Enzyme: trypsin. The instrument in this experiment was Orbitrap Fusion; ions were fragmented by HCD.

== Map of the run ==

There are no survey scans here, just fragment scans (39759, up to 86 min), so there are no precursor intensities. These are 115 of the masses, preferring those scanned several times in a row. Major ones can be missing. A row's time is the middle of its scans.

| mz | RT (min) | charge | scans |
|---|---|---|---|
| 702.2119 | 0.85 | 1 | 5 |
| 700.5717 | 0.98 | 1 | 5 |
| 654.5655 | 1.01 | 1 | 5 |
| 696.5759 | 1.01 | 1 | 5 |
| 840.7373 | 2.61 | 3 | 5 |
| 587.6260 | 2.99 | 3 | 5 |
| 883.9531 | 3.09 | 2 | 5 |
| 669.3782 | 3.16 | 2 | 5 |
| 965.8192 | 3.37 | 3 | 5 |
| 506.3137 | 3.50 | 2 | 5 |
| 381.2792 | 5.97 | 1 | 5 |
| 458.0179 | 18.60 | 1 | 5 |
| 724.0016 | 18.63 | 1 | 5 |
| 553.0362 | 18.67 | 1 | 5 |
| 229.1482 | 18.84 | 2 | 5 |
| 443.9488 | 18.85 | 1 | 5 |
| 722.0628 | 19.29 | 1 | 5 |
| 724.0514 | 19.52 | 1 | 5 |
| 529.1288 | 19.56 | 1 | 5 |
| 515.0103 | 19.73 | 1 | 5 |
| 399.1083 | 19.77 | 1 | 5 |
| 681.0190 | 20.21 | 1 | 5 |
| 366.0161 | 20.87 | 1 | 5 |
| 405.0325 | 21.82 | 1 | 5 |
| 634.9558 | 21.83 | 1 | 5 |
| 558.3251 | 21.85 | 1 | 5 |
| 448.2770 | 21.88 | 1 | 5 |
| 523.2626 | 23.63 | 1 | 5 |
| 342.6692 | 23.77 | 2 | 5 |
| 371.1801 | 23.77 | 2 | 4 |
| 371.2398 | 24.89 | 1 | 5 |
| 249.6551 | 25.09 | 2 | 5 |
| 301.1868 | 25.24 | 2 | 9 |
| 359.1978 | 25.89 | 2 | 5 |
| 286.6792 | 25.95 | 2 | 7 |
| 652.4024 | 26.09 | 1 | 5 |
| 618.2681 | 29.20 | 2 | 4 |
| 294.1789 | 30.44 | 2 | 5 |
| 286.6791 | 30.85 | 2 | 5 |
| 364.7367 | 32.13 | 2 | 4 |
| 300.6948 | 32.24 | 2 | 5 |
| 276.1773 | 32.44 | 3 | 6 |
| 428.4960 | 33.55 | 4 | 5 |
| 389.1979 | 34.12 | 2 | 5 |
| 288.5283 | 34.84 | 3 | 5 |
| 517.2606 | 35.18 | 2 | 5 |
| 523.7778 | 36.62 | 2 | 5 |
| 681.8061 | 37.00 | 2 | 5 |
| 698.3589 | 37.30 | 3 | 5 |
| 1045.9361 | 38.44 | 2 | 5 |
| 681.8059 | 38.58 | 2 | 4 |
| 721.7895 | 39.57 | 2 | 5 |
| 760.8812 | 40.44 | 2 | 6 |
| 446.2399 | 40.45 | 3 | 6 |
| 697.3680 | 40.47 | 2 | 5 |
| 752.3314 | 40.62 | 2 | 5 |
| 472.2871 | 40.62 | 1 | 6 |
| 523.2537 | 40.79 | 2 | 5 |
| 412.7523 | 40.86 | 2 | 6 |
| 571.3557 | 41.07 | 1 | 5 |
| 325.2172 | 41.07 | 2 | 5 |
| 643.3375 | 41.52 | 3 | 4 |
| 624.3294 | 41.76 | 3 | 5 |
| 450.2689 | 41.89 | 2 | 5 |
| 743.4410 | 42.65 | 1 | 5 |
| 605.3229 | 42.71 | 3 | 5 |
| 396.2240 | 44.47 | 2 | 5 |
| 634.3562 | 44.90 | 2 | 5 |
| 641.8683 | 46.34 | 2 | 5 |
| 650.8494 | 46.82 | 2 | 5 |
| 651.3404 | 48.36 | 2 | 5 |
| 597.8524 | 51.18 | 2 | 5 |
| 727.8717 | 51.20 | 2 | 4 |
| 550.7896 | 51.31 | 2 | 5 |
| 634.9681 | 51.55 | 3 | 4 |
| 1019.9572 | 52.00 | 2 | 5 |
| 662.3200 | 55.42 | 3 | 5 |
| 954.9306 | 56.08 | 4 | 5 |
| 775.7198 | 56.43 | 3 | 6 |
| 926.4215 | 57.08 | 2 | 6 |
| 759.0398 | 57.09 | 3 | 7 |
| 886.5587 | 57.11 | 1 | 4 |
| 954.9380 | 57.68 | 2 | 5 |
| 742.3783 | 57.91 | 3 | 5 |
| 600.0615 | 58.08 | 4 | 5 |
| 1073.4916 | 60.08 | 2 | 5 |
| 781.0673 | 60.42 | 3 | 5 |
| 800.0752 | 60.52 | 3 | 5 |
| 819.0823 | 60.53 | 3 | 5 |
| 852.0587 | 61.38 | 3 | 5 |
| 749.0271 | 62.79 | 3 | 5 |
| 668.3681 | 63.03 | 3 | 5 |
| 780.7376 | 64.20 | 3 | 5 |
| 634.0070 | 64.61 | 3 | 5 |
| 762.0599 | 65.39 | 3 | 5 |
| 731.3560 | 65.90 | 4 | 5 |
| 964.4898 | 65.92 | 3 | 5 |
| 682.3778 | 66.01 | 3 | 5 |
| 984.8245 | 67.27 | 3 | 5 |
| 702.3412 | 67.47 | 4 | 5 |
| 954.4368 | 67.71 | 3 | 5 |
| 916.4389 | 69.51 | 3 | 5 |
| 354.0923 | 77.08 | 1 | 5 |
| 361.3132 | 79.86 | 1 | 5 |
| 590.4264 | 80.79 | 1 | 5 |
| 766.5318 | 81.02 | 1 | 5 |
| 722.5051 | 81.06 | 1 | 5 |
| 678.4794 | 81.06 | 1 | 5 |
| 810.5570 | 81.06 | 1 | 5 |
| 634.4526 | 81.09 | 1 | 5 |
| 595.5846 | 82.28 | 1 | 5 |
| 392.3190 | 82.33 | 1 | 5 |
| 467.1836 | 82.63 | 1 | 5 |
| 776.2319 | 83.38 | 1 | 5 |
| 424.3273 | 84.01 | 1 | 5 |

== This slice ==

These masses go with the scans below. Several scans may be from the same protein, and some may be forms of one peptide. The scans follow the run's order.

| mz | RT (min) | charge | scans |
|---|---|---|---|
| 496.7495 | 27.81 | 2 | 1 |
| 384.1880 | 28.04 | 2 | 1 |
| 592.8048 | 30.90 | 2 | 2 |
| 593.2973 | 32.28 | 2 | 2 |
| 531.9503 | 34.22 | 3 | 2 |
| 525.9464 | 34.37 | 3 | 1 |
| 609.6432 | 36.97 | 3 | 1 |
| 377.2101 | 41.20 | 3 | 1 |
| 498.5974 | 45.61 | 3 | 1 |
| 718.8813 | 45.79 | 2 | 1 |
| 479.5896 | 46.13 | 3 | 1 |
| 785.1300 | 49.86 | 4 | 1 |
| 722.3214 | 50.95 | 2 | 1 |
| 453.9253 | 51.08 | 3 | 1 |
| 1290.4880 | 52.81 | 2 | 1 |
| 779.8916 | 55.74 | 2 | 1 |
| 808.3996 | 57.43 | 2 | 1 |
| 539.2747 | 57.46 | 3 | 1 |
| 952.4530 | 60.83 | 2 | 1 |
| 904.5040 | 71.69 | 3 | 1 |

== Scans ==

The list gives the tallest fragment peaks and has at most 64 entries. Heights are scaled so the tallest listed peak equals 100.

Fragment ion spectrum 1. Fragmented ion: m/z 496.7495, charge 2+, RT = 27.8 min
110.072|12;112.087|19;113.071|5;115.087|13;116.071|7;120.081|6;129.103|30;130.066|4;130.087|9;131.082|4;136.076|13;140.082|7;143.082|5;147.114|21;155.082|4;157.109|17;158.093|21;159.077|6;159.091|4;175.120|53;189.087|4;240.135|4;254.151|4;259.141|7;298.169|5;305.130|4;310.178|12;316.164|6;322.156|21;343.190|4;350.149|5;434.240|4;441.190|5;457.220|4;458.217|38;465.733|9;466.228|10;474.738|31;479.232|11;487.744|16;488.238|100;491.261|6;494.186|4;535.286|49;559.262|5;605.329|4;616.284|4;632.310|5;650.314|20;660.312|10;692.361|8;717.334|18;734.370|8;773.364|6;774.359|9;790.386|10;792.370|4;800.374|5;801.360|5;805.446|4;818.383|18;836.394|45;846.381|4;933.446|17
Suggested sequence: RWDTTGTR (confidence 99%)
Explained peaks: 112.087 imm(R-17); 131.082 internal TG-28; 157.109 y1-18; 158.093 y1-17; 159.077 internal TG; 159.091 imm(W); 175.120 y1; 259.141 y2-17; 316.164 y3-17; 343.190 b2; 434.240 y4; 441.190 b3-17; 458.217 b3; 487.744 parent-18^2+; 488.238 parent-17^2+; 535.286 y5; 559.262 b4; 650.314 y6; 660.312 b5; 717.334 b6; 790.386 a7; 800.374 b7-18; 801.360 b7-17; 818.383 b7; 836.394 y7

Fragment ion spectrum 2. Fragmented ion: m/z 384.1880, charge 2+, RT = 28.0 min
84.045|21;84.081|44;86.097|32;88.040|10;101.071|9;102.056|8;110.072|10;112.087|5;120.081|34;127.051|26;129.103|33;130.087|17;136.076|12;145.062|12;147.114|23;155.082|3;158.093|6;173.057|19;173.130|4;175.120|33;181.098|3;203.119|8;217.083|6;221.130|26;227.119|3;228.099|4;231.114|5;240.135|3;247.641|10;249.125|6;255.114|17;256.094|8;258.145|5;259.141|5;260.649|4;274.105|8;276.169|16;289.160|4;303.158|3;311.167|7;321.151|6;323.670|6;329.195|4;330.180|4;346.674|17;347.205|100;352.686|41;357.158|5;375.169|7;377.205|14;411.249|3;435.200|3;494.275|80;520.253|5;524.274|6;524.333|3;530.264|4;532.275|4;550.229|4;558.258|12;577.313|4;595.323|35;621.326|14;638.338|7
Suggested sequence: GDTFATR (confidence 98%)
Explained peaks: 88.040 imm(D); 112.087 imm(R-17); 120.081 imm(F); 145.062 a2; 158.093 y1-17; 173.057 b2; 175.120 y1; 217.083 internal DT; 221.130 internal TF-28; 231.114 internal TF-18; 247.641 y4^2+; 249.125 internal TF; 256.094 b3-18; 259.141 y2-17; 274.105 b3; 276.169 y2; 289.160 y5-18^2+; 329.195 y3-18; 330.180 y3-17; 346.674 y6-18^2+; 347.205 y3; 494.275 y4; 577.313 y5-18; 595.323 y5

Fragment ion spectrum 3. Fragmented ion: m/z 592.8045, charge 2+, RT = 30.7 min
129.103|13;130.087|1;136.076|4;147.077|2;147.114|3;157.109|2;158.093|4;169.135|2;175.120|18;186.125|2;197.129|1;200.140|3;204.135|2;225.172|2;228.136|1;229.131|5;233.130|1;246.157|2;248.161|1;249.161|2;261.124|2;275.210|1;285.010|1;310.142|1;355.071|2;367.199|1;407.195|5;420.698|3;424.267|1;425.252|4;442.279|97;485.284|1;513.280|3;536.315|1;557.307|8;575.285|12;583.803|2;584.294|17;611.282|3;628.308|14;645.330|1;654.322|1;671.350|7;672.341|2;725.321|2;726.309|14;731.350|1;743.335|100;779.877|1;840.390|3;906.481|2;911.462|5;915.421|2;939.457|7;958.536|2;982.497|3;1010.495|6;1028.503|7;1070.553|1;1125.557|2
Suggested sequence: RLNEDDPVAR (confidence 99%)
Explained peaks: 157.109 y1-18; 158.093 y1-17; 169.135 internal PV-28; 175.120 y1; 197.129 internal PV; 200.140 internal LN-28; 228.136 internal LN; 229.131 y2-17; 246.157 y2; 420.698 b7^2+; 424.267 y4-18; 425.252 y4-17; 442.279 y4; 485.284 a4; 513.280 b4; 557.307 y5; 583.803 parent-18^2+; 584.294 parent-17^2+; 611.282 b5-17; 628.308 b5; 654.322 y6-18; 725.321 b6-18; 726.309 b6-17; 743.335 b6; 840.390 b7; 911.462 a8; 915.421 y8; 939.457 b8; 982.497 a9; 1010.495 b9; 1028.503 y9

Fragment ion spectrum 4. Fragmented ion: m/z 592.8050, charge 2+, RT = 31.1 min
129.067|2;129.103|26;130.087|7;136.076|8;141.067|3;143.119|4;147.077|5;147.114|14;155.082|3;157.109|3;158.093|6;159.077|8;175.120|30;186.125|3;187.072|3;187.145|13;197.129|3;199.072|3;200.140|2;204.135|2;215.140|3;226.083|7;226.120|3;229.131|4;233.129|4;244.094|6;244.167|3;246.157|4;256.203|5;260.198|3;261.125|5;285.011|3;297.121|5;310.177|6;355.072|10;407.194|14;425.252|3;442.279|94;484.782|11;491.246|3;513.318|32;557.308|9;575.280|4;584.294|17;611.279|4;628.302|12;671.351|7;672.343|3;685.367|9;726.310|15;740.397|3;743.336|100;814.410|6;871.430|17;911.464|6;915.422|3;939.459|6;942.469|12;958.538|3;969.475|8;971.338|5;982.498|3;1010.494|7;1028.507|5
Same precursor as scan 3 and at about the same time. Recurring here: that scan's b8, b9, y1, y2, y4, y5, y8 and y9.
Suggested sequence: RLNEDDPVAR (confidence 99%)
Explained peaks: 157.109 y1-18; 158.093 y1-17; 175.120 y1; 197.129 internal PV; 226.083 internal NE-18; 229.131 y2-17; 244.094 internal NE; 246.157 y2; 425.252 y4-17; 442.279 y4; 557.308 y5; 584.294 parent-17^2+; 611.279 b5-17; 726.310 b6-17; 743.336 b6; 911.464 a8; 915.422 y8; 939.459 b8; 982.498 a9; 1010.494 b9; 1028.507 y9

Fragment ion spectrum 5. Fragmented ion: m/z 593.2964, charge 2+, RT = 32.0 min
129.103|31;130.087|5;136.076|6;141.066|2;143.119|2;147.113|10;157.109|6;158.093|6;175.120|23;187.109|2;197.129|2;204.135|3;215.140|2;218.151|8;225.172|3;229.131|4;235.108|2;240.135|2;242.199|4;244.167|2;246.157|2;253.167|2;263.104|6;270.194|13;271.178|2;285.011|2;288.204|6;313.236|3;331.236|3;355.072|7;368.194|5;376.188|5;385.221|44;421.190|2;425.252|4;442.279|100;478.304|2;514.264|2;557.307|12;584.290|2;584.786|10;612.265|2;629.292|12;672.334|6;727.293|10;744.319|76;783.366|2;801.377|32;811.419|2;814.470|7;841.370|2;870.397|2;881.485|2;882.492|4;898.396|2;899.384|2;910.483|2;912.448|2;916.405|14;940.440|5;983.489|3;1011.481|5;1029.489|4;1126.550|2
Against scan 4, the neutral mass is about 0.98 Da heavier. Recurring here: scan 4's y1, y2, y4 and y5. Moved by the same mass: scan 4's b6 to 744.319, b8 to 940.440, b9 to 1011.481, y8 to 916.405, y9 to 1029.489.
Suggested sequence: RLN[+0.9840]EDDPVAR (confidence 99%)
Explained peaks: 157.109 y1-18; 158.093 y1-17; 175.120 y1; 197.129 internal PV; 229.131 y2-17; 242.199 a2; 246.157 y2; 253.167 b2-17; 270.194 b2; 368.194 b3-17; 385.221 b3; 421.190 b7^2+; 425.252 y4-17; 442.279 y4; 514.264 b4; 557.307 y5; 584.290 parent-18^2+; 584.786 parent-17^2+; 612.265 b5-17; 629.292 b5; 672.334 y6; 727.293 b6-17; 744.319 b6; 783.366 y7-18; 801.377 y7; 841.370 b7; 898.396 y8-18; 899.384 y8-17; 912.448 a8; 916.405 y8; 940.440 b8; 983.489 a9; 1011.481 b9; 1029.489 y9

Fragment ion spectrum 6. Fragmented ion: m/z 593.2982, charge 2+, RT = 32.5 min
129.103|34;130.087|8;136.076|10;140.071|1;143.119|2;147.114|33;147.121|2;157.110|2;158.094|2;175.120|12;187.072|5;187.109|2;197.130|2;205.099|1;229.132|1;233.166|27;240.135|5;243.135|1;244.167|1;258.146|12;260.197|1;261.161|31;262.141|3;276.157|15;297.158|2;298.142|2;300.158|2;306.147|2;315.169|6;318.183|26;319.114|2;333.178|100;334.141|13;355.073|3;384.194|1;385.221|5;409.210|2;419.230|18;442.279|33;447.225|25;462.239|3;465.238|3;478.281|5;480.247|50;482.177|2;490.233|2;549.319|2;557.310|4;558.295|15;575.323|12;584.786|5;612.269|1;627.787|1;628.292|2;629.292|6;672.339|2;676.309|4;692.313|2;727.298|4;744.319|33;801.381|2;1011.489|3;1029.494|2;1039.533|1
The same precursor as scan 5. Recurring here: scan 5's b6, b9, y1, y4, y5, y6, y7 and y9.
Suggested sequence: RLN[+0.9840]EDDPVAR (confidence 98%)
Explained peaks: 157.110 y1-18; 158.094 y1-17; 175.120 y1; 229.132 y2-17; 306.147 b5-18^2+; 385.221 b3; 442.279 y4; 557.310 y5; 584.786 parent-17^2+; 612.269 b5-17; 629.292 b5; 672.339 y6; 727.298 b6-17; 744.319 b6; 801.381 y7; 1011.489 b9; 1029.494 y9

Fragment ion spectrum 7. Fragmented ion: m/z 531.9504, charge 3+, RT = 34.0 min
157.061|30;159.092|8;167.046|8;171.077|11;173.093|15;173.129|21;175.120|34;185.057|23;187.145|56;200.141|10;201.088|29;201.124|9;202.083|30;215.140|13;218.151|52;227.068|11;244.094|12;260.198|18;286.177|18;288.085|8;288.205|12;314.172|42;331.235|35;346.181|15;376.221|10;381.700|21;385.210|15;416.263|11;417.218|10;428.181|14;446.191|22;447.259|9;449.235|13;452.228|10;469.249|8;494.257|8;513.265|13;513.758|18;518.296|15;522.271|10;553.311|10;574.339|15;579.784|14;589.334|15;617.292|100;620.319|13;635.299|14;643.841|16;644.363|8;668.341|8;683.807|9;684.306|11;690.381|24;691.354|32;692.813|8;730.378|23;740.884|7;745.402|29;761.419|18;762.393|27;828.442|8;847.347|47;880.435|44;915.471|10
Suggested sequence: AAHTAPAAAAATAAATQK (confidence 99%)
Explained peaks: 346.181 b8^2+; 376.221 y3; 381.700 b9^2+; 417.218 b10^2+; 447.259 y4; 452.228 b5; 494.257 b12-18^2+; 518.296 y5; 589.334 y6; 620.319 b7; 690.381 y7; 691.354 b8; 761.419 y8; 762.393 b9

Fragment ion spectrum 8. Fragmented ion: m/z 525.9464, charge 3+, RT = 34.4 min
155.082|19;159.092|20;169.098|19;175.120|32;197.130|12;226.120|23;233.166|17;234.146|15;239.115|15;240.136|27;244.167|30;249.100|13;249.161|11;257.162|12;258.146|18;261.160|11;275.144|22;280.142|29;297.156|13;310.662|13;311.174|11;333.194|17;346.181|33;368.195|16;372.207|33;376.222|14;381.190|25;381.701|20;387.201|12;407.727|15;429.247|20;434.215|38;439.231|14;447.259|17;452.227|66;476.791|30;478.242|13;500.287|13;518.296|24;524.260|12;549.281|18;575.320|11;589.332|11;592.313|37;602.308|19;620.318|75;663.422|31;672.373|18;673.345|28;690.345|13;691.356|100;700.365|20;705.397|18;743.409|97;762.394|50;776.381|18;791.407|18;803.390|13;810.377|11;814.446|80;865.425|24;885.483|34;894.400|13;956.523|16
Relative to scan 7, this peptide measures about 18.01 Da lighter. The peaks in common include scan 7's b8, b8^2+, b9, b9^2+, y3, y4, y5 and y6. Shifted by that mass: scan 7's y7 to 672.373, y8 to 743.409.
Suggested sequence: AAHTAPAAAAAT[-18.0106]AAATQK (confidence 90%)
Explained peaks: 155.082 internal AT[-18.0106]; 169.098 internal AP; 226.120 internal AAT[-18.0106]; 239.115 internal HT; 240.136 internal APA; 257.162 y2-18; 258.146 y2-17; 275.144 b6^2+; 280.142 b3; 297.156 internal AAAT[-18.0106]; 310.662 b7^2+; 311.174 internal APAA; 346.181 b8^2+; 372.207 y8^2+; 376.222 y3; 381.190 b4; 381.701 b9^2+; 407.727 y9^2+; 429.247 y4-18; 434.215 b5-18; 447.259 y4; 452.227 b5; 500.287 y5-18; 518.296 y5; 549.281 b6; 589.332 y6; 602.308 b7-18; 620.318 b7; 672.373 y7; 673.345 b8-18; 691.356 b8; 743.409 y8; 762.394 b9; 814.446 y9; 885.483 y10; 956.523 y11

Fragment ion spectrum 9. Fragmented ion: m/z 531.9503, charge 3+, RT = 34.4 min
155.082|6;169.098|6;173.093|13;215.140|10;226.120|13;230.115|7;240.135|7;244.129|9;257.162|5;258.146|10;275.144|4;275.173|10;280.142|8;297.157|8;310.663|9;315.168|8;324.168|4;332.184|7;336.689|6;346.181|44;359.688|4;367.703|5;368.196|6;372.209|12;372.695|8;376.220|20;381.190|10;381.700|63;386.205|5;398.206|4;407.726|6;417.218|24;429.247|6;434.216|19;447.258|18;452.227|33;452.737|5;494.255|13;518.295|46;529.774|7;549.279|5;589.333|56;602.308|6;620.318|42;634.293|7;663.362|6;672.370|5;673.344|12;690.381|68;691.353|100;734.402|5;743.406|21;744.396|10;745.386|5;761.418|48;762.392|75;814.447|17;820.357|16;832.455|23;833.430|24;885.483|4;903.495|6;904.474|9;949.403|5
Same precursor as scan 7 and at about the same time. The peaks in common include that scan's b9^2+, b10^2+, y3, y4, y5, y6, y7 and y8.
Suggested sequence: AAHTAPAAAAATAAATQK (confidence 99%)
Explained peaks: 155.082 internal TA-18; 169.098 internal AP; 173.093 internal TA; 226.120 internal AAT-18; 230.115 internal TQ; 240.135 internal APA; 244.129 internal AAT; 257.162 y2-18; 258.146 y2-17; 275.144 b6^2+; 275.173 y2; 280.142 b3; 310.663 b7^2+; 315.168 internal AAAT; 336.689 y7-18^2+; 346.181 b8^2+; 372.209 y8-18^2+; 372.695 b9-18^2+; 376.220 y3; 381.190 b4; 381.700 b9^2+; 407.726 y9-18^2+; 417.218 b10^2+; 429.247 y4-18; 434.216 b5-18; 447.258 y4; 452.227 b5; 452.737 b11^2+; 494.255 b12-18^2+; 518.295 y5; 529.774 b13-18^2+; 549.279 b6; 589.333 y6; 602.308 b7-18; 620.318 b7; 663.362 a8; 672.370 y7-18; 673.344 b8-18; 690.381 y7; 691.353 b8; 734.402 a9; 743.406 y8-18; 744.396 y8-17; 761.418 y8; 762.392 b9; 814.447 y9-18; 832.455 y9; 833.430 b10; 885.483 y10-18; 903.495 y10; 904.474 b11

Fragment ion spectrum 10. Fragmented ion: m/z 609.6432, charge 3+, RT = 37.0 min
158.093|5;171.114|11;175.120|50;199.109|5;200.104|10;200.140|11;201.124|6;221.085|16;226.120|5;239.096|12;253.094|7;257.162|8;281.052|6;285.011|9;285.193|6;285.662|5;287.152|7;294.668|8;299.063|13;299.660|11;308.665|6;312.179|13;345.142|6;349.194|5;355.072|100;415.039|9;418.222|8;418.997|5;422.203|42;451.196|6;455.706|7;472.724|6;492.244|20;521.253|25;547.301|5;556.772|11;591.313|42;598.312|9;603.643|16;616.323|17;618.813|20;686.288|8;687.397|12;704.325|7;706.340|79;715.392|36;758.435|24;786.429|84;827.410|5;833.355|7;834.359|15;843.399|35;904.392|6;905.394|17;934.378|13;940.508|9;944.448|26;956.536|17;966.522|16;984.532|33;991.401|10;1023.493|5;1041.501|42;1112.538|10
Suggested sequence: FRNPTVAPTHDVTTDR (confidence 99%)
Explained peaks: 158.093 y1-17; 171.114 internal VA; 175.120 y1; 199.109 internal PT; 201.124 internal TV; 253.094 internal HD; 287.152 b2-17; 299.660 b5-18^2+; 308.665 b5^2+; 349.194 b6-18^2+; 418.222 b3; 422.203 y7^2+; 451.196 internal PTHD; 472.724 y8^2+; 492.244 y4; 521.253 y9^2+; 556.772 y10^2+; 591.313 y5; 598.312 b5-18; 603.643 parent-18^3+; 616.323 b5; 618.813 b11^2+; 687.397 a6; 706.340 y6; 715.392 b6; 758.435 a7; 786.429 b7; 843.399 y7; 944.448 y8; 956.536 a9; 966.522 b9-18; 984.532 b9; 1023.493 y9-18; 1041.501 y9; 1112.538 y10

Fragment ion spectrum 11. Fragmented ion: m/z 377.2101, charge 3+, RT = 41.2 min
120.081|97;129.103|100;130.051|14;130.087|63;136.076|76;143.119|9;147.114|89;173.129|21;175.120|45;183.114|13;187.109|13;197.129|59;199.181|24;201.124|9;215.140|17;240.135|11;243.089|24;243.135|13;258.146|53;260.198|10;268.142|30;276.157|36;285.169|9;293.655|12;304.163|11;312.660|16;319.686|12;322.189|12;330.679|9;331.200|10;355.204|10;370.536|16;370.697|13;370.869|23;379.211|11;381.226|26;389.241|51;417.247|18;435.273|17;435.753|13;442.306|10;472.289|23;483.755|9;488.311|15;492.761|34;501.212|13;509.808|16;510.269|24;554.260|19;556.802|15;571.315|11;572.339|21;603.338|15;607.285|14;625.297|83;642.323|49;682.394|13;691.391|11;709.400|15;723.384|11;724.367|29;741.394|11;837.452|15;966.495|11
Suggested sequence: QRLEDVLEK (confidence 99%)
Explained peaks: 129.103 y1-18; 130.087 y1-17; 147.114 y1; 215.140 internal LE-28; 243.135 internal LE; 258.146 y2-18; 268.142 b2-17; 276.157 y2; 285.169 b2; 312.660 b5-18^2+; 381.226 b3-17; 389.241 y3; 483.755 b8-17^2+; 488.311 y4; 510.269 b4-17; 603.338 y5; 625.297 b5-17; 642.323 b5; 723.384 b6-18; 724.367 b6-17; 741.394 b6; 837.452 b7-17; 966.495 b8-17

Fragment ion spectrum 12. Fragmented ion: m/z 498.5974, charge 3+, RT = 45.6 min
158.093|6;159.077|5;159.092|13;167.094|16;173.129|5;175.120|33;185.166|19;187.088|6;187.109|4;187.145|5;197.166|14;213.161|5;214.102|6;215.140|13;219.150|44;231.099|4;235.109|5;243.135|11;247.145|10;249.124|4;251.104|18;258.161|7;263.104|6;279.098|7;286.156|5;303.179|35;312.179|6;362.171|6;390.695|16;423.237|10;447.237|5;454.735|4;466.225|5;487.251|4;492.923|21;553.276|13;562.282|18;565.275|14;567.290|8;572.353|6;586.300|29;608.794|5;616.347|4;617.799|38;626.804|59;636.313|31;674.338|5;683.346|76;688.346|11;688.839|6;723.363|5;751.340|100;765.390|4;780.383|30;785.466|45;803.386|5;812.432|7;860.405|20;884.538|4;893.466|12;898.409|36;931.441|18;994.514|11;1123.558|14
Suggested sequence: KLEETLH[+57.0215]YTFR (confidence 90%)
Explained peaks: 158.093 y1-17; 175.120 y1; 390.695 y5^2+; 423.237 y3; 447.237 y6^2+; 492.923 parent-17^3+; 553.276 y8-18^2+; 562.282 y8^2+; 586.300 y4; 617.799 y9-18^2+; 626.804 y9^2+; 674.338 y10-18^2+; 683.346 y10^2+; 780.383 y5; 893.466 y6; 994.514 y7; 1123.558 y8

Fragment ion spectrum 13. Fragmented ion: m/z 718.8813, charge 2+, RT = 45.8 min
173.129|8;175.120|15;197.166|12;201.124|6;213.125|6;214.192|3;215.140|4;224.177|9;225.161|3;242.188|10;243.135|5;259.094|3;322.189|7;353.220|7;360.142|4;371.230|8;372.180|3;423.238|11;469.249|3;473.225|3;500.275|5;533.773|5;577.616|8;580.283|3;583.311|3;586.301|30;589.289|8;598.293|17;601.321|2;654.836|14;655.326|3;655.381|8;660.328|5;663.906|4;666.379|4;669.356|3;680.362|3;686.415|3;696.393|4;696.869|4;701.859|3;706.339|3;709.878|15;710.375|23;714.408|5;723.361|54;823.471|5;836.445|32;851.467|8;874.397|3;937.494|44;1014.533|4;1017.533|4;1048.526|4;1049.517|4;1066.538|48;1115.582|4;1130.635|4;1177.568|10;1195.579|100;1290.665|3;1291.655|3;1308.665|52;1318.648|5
Compared with scan 12, this peptide measures about 57.02 Da lighter. Recurring here: scan 12's y1, y3 and y4. Moved by the same mass, divided by the ion's charge: that scan's y5 to 723.361, y6 to 836.445, y7 to 937.494, y8 to 1066.538, y8^2+ to 533.773.
Suggested sequence: KLEETLHYTFR (confidence 99%)
Explained peaks: 175.120 y1; 214.192 a2; 215.140 internal TL; 224.177 b2-18; 225.161 b2-17; 242.188 b2; 243.135 internal LE; 259.094 internal EE; 322.189 y2; 353.220 b3-18; 360.142 internal EET; 371.230 b3; 372.180 internal LEE; 423.238 y3; 469.249 y7^2+; 473.225 internal LEET; 500.275 b4; 533.773 y8^2+; 583.311 b5-18; 586.301 y4; 589.289 y9-18^2+; 598.293 y9^2+; 601.321 b5; 654.836 y10^2+; 686.415 a6; 696.393 b6-18; 706.339 y5-17; 709.878 parent-18^2+; 710.375 parent-17^2+; 714.408 b6; 723.361 y5; 823.471 a7; 836.445 y6; 851.467 b7; 937.494 y7; 1014.533 b8; 1048.526 y8-18; 1049.517 y8-17; 1066.538 y8; 1115.582 b9; 1177.568 y9-18; 1195.579 y9; 1290.665 y10-18; 1308.665 y10

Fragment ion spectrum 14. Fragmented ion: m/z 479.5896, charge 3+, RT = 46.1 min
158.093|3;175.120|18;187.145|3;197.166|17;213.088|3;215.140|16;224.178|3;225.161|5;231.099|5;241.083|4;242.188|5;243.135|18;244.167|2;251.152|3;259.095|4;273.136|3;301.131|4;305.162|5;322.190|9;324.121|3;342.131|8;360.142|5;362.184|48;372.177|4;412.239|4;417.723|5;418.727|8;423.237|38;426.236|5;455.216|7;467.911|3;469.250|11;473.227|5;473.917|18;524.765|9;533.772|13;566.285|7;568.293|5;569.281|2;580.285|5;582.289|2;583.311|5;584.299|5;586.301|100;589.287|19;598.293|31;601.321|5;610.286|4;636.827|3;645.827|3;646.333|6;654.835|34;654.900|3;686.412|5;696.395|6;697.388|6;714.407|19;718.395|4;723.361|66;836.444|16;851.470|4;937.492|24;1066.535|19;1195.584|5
Same neutral mass as scan 13, in a different charge state and at about the same time. Recurring here: that scan's y6, y7, y7^2+, y8, y8^2+, y9, y9^2+ and y10^2+.
Suggested sequence: KLEETLHYTFR (confidence 99%)
Explained peaks: 158.093 y1-17; 175.120 y1; 187.145 internal TL-28; 213.088 internal ET-18; 215.140 internal TL; 224.178 b2-18; 225.161 b2-17; 231.099 internal ET; 241.083 internal EE-18; 242.188 b2; 243.135 internal LE; 251.152 internal LH; 259.095 internal EE; 273.136 internal HY-28; 301.131 internal HY; 305.162 y2-17; 322.190 y2; 342.131 internal EET-18; 360.142 internal EET; 362.184 y5^2+; 372.177 internal LEE; 417.723 b7-17^2+; 418.727 y6^2+; 423.237 y3; 426.236 b7^2+; 469.250 y7^2+; 473.227 internal LEET; 473.917 parent-17^3+; 524.765 y8-18^2+; 533.772 y8^2+; 568.293 y4-18; 583.311 b5-18; 584.299 b5-17; 586.301 y4; 589.287 y9-18^2+; 598.293 y9^2+; 601.321 b5; 645.827 y10-18^2+; 654.835 y10^2+; 686.412 a6; 696.395 b6-18; 714.407 b6; 723.361 y5; 836.444 y6; 851.470 b7; 937.492 y7; 1066.535 y8; 1195.584 y9

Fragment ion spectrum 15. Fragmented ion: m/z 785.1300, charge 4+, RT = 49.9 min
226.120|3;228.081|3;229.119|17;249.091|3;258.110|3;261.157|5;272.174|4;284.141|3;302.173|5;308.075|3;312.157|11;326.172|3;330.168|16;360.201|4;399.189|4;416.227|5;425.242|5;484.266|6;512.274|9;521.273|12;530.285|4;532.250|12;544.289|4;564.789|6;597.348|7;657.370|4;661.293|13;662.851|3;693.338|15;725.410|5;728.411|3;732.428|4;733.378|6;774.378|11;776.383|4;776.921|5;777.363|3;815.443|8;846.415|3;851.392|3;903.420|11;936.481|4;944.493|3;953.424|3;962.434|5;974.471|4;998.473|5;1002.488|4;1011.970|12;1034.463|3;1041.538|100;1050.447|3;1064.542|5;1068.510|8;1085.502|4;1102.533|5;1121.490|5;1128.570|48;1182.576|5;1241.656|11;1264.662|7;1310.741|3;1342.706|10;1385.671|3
Suggested sequence: RAANALQQENSENESHSGVLVELEGDNAR (confidence 90%)
Explained peaks: 360.201 y3; 484.266 b5; 532.250 y5; 597.348 b6; 661.293 y6; 725.410 b7; 774.378 y7; 903.420 y8; 953.424 b18-18^2+; 962.434 b18^2+; 1002.488 y9; 1011.970 b19^2+; 1068.510 b20^2+; 1182.576 b22^2+
Likely co-fragmented peptide: VETLSPESALQGSPR [z=2] - 229.119 b2; 272.174 y2; 330.168 b3; 416.227 y4; 530.285 b5; 544.289 y5; 657.370 y6; 728.411 y7; 815.443 y8; 1041.538 y10; 1128.570 y11; 1241.656 y12; 1342.706 y13

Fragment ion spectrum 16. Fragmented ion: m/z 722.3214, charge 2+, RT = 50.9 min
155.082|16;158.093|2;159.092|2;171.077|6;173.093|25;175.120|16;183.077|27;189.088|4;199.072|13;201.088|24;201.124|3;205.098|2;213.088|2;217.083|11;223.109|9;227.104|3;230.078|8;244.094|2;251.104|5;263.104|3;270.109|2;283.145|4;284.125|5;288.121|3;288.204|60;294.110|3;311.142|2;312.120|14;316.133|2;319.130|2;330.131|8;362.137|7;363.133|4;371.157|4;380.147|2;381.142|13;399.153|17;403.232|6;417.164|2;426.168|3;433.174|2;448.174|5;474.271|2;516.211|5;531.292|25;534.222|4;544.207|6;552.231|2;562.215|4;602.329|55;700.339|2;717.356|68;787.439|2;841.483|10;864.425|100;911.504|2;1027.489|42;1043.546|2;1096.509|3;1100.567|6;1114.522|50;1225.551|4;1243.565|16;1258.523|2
Suggested sequence: EAESYFDAGADLR (confidence 99%)
Explained peaks: 158.093 y1-17; 173.093 a2; 175.120 y1; 183.077 b2-18; 189.088 internal ES-28; 199.072 internal ES-18; 201.088 b2; 217.083 internal ES; 223.109 internal SY-28; 244.094 internal DAG; 251.104 internal SY; 263.104 internal FD; 270.109 internal AES-18; 283.145 internal YF-28; 288.121 internal AES; 288.204 y2; 311.142 internal YF; 312.120 b3-18; 330.131 b3; 362.137 internal ESY-18; 380.147 internal ESY; 399.153 b4-18; 403.232 y3; 417.164 b4; 426.168 internal YFD; 474.271 y4; 531.292 y5; 562.215 b5-18; 602.329 y6; 717.356 y7; 864.425 y8; 1027.489 y9; 1096.509 y10-18; 1114.522 y10; 1225.551 y11-18; 1243.565 y11

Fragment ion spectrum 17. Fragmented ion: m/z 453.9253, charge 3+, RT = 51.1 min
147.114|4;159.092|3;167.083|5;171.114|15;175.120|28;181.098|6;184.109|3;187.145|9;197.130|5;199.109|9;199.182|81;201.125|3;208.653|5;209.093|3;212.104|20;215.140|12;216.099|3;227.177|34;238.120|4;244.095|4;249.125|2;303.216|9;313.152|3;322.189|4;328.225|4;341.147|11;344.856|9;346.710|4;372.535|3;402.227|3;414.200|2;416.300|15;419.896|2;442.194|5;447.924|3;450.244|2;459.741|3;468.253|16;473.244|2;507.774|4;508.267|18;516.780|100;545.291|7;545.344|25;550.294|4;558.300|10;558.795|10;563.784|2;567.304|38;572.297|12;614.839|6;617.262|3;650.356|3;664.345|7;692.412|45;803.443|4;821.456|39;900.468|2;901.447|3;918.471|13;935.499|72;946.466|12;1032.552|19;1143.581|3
Suggested sequence: LLTPNEFEIKR (confidence 99%)
Explained peaks: 171.114 internal TP-28; 175.120 y1; 181.098 internal TP-18; 184.109 internal PN-28; 187.145 internal LT-28; 197.130 internal LT-18; 199.109 internal TP; 199.182 a2; 208.653 y3^2+; 212.104 internal PN; 215.140 internal LT; 216.099 internal NE-28; 227.177 b2; 244.095 internal NE; 303.216 y2; 313.152 internal TPN; 328.225 b3; 341.147 internal PNE; 344.856 y8^3+; 346.710 y5^2+; 402.227 y6-18^2+; 416.300 y3; 442.194 internal TPNE; 447.924 parent-18^3+; 459.741 y7-17^2+; 468.253 y7^2+; 507.774 y8-18^2+; 508.267 y8-17^2+; 516.780 y8^2+; 545.344 y4; 558.300 y9-18^2+; 558.795 y9-17^2+; 567.304 y9^2+; 614.839 y10-18^2+; 617.262 internal PNEFE; 650.356 b6-18; 692.412 y5; 803.443 y6-18; 821.456 y6; 918.471 y7-17; 935.499 y7; 1032.552 y8

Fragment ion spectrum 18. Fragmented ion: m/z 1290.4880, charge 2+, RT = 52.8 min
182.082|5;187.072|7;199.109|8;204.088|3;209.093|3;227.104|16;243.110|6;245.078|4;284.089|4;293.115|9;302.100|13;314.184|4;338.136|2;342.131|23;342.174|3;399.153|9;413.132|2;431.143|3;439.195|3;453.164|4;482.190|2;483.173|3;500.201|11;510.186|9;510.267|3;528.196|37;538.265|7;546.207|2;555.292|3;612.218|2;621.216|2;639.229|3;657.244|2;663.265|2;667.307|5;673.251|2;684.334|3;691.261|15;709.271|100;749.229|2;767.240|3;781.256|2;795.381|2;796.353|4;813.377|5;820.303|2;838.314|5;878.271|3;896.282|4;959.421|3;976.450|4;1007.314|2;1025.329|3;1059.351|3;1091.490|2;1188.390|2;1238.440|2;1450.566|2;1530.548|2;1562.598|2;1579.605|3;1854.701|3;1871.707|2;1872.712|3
Suggested sequence: AGNVGGVEEYDEDDEYEPEDGEY (confidence 99%)
Explained peaks: 182.082 y1; 187.072 internal GE; 199.109 internal EP-28; 209.093 internal EP-18; 227.104 internal EP; 243.110 b3; 245.078 internal DE; 284.089 internal EDG-18; 293.115 y2-18; 302.100 internal EDG; 342.131 internal PED; 399.153 internal PEDG; 431.143 internal EDGE; 439.195 b6-17; 483.173 y4; 528.196 internal PEDGE; 538.265 b7-17; 555.292 b7; 612.218 y5; 667.307 b8-17; 684.334 b8; 691.261 y6-18; 709.271 y6; 796.353 b9-17; 813.377 b9; 820.303 y7-18; 838.314 y7; 959.421 b10-17; 976.450 b10; 1450.566 b14; 1579.605 b15; 1854.701 b17-17; 1871.707 b17; 1872.712 b17 iso1

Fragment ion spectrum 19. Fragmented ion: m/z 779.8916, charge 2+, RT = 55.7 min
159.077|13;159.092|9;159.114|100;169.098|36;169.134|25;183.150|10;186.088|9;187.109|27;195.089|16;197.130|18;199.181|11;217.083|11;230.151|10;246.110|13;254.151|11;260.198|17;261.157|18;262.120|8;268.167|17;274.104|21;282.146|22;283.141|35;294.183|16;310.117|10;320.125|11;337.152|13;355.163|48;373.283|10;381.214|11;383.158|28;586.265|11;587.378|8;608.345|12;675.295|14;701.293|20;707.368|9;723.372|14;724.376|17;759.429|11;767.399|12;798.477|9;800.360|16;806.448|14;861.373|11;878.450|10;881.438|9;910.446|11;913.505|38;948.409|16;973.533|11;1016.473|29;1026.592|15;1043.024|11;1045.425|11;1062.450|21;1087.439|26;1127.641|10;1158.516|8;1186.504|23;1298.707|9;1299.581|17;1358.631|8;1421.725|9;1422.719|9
Suggested sequence: HGDYLDVGDDVLLK (confidence 99%)
Explained peaks: 195.089 b2; 260.198 y2; 310.117 b3; 373.283 y3; 586.265 b5; 587.378 y5; 701.293 b6; 759.429 y7; 800.360 b7; 973.533 y9; 1087.439 b10; 1158.516 a11; 1186.504 b11; 1299.581 b12; 1421.725 y13; 1422.719 y13 iso1

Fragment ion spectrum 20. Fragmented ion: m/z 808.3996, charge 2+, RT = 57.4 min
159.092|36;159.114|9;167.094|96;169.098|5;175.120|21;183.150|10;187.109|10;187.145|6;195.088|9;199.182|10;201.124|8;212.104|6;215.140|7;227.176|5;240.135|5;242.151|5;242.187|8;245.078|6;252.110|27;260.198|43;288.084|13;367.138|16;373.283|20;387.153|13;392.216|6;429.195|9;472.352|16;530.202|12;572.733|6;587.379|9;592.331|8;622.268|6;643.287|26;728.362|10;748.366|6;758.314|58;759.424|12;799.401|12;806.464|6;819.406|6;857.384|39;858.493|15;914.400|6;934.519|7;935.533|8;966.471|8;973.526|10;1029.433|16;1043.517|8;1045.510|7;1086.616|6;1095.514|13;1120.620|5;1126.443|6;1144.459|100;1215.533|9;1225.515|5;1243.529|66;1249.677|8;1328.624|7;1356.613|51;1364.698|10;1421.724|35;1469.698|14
Against scan 19, the neutral mass is about 57.02 Da heavier. The peaks in common include that scan's y2, y3, y5, y7, y9 and y13. Shifted by that mass: that scan's b2 to 252.110, b3 to 367.138, b5 to 643.287, b6 to 758.314, b7 to 857.384.
Suggested sequence: H[+57.0215]GDYLDVGDDVLLK (confidence 85%); else [+57.0215]-HGDYLDVGDDVLLK (confidence 5%)
The fragments leave the site open.
Explained peaks, taking the likeliest candidate: 167.094 a1; 199.182 internal LL-28; 227.176 internal LL; 242.187 y2-18; 252.110 b2; 260.198 y2; 288.084 internal GDD; 367.138 b3; 373.283 y3; 387.153 internal DVGD; 429.195 b7^2+; 472.352 y4; 530.202 b4; 572.733 b10^2+; 587.379 y5; 622.268 b11^2+; 643.287 b5; 758.314 b6; 759.424 y7; 799.401 parent-18^2+; 857.384 b7; 858.493 y8; 914.400 b8; 973.526 y9; 1029.433 b9; 1086.616 y10; 1126.443 b10-18; 1144.459 b10; 1215.533 a11; 1225.515 b11-18; 1243.529 b11; 1249.677 y11; 1328.624 a12; 1356.613 b12; 1364.698 y12; 1421.724 y13; 1469.698 b13

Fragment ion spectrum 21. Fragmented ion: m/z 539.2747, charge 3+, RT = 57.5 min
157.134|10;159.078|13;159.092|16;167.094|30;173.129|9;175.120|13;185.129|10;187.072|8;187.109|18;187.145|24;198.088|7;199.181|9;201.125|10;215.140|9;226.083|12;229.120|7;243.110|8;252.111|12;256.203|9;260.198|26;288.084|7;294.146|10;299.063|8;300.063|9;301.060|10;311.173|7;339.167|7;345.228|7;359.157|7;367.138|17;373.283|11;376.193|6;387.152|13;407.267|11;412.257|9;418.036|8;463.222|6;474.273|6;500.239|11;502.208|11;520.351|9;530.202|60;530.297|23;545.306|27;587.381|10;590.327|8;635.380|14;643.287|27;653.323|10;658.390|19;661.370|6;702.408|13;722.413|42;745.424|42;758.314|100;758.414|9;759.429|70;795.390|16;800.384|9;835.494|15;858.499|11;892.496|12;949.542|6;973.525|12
Suggested sequence: H[+57.0215]GDYLDVGDDVLLK (confidence 25%); else [+57.0215]-HGDYLDVGDDVLLK (confidence 15%)
The fragments leave the site open.
Explained peaks, taking the likeliest candidate: 167.094 a1; 187.145 y3^2+; 201.125 internal LD-28; 229.120 internal LD; 252.111 b2; 260.198 y2; 288.084 internal GDD; 367.138 b3; 373.283 y3; 387.152 internal DVGD; 502.208 a4; 530.202 b4; 587.381 y5; 643.287 b5; 702.408 y6; 758.314 b6; 759.429 y7; 858.499 y8; 973.525 y9

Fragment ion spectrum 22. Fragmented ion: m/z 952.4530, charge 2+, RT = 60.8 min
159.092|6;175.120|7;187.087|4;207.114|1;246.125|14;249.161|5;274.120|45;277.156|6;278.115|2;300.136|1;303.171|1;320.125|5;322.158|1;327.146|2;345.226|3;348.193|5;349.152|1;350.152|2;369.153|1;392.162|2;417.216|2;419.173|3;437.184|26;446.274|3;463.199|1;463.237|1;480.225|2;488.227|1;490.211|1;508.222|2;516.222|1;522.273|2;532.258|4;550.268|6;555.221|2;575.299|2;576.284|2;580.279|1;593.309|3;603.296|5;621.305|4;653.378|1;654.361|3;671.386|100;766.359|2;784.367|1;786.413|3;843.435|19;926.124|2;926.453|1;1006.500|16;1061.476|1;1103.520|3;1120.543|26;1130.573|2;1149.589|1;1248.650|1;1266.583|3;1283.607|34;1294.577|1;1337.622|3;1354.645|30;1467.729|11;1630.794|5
Suggested sequence: SWYLAYNYGDPQTGIR (confidence 99%)
Explained peaks: 159.092 imm(W); 175.120 y1; 246.125 a2; 249.161 internal YL-28; 274.120 b2; 277.156 internal YL; 278.115 internal YN; 322.158 internal WY-28; 345.226 y3; 348.193 internal YLA; 349.152 internal AYN; 350.152 internal WY; 419.173 b3-18; 437.184 b3; 446.274 y4; 463.237 internal WYL; 522.273 a4; 532.258 b4-18; 550.268 b4; 593.309 a5; 603.296 b5-18; 621.305 b5; 653.378 y6-18; 654.361 y6-17; 671.386 y6; 766.359 b6-18; 784.367 b6; 786.413 y7; 843.435 y8; 1006.500 y9; 1061.476 b8; 1103.520 y10-17; 1120.543 y10; 1266.583 y11-17; 1283.607 y11; 1337.622 y12-17; 1354.645 y12; 1467.729 y13; 1630.794 y14

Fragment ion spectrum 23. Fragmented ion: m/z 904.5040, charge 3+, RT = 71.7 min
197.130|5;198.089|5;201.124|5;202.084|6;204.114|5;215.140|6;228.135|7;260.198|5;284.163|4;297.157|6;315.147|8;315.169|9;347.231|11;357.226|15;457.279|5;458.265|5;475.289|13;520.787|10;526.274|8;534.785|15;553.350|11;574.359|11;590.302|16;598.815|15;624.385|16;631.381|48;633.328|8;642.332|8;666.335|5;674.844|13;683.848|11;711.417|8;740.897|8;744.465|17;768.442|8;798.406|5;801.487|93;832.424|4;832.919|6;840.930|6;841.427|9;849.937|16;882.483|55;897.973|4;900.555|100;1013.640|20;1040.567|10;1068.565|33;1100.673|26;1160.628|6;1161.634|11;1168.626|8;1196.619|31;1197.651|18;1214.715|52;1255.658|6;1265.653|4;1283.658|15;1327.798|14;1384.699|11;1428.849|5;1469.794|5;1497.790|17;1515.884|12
Suggested sequence: SLRPVASGNWQSTLNSIVGLGVQSLK (confidence 99%)
Explained peaks: 197.130 internal PV; 201.124 b2; 202.084 internal NS; 215.140 internal TL; 228.135 internal LN; 260.198 y2; 297.157 internal LNS-18; 315.147 internal WQ; 315.169 internal LNS; 347.231 y3; 357.226 b3; 457.279 y4-18; 458.265 y4-17; 475.289 y4; 526.274 b10-17^2+; 534.785 b10^2+; 553.350 b5; 574.359 y5; 590.302 b11-17^2+; 598.815 b11^2+; 624.385 b6; 631.381 y6; 633.328 b12-18^2+; 642.332 b12^2+; 683.848 b13-18^2+; 711.417 b7; 744.465 y7; 768.442 b8; 801.487 y8; 840.930 b16-18^2+; 841.427 b16-17^2+; 849.937 b16^2+; 882.483 b9; 900.555 y9; 1013.640 y10; 1040.567 a10; 1068.565 b10; 1100.673 y11; 1168.626 a11; 1196.619 b11; 1214.715 y12; 1255.658 a12; 1265.653 b12-18; 1283.658 b12; 1327.798 y13; 1384.699 b13; 1428.849 y14; 1469.794 a14; 1497.790 b14; 1515.884 y15

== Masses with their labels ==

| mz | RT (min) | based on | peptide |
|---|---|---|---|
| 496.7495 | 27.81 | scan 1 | RWDTTGTR |
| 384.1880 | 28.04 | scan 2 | GDTFATR |
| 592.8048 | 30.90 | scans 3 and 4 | RLNEDDPVAR |
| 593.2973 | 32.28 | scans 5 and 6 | RLN[+0.9840]EDDPVAR |
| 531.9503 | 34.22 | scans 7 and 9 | AAHTAPAAAAATAAATQK |
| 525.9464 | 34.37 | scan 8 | AAHTAPAAAAAT[-18.0106]AAATQK |
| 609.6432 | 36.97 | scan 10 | FRNPTVAPTHDVTTDR |
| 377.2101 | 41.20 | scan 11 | QRLEDVLEK |
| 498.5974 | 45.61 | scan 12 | KLEETLH[+57.0215]YTFR |
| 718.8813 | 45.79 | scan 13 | KLEETLHYTFR |
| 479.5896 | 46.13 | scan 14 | KLEETLHYTFR |
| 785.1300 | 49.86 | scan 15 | RAANALQQENSENESHSGVLVELEGDNAR |
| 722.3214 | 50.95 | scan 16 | EAESYFDAGADLR |
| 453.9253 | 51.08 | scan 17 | LLTPNEFEIKR |
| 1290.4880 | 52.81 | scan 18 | AGNVGGVEEYDEDDEYEPEDGEY |
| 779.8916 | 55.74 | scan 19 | HGDYLDVGDDVLLK |
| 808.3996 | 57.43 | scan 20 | H[+57.0215]GDYLDVGDDVLLK (site uncertain) |
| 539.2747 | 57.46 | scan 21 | H[+57.0215]GDYLDVGDDVLLK (only a guess) |
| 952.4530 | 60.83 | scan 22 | SWYLAYNYGDPQTGIR |
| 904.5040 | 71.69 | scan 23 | SLRPVASGNWQSTLNSIVGLGVQSLK |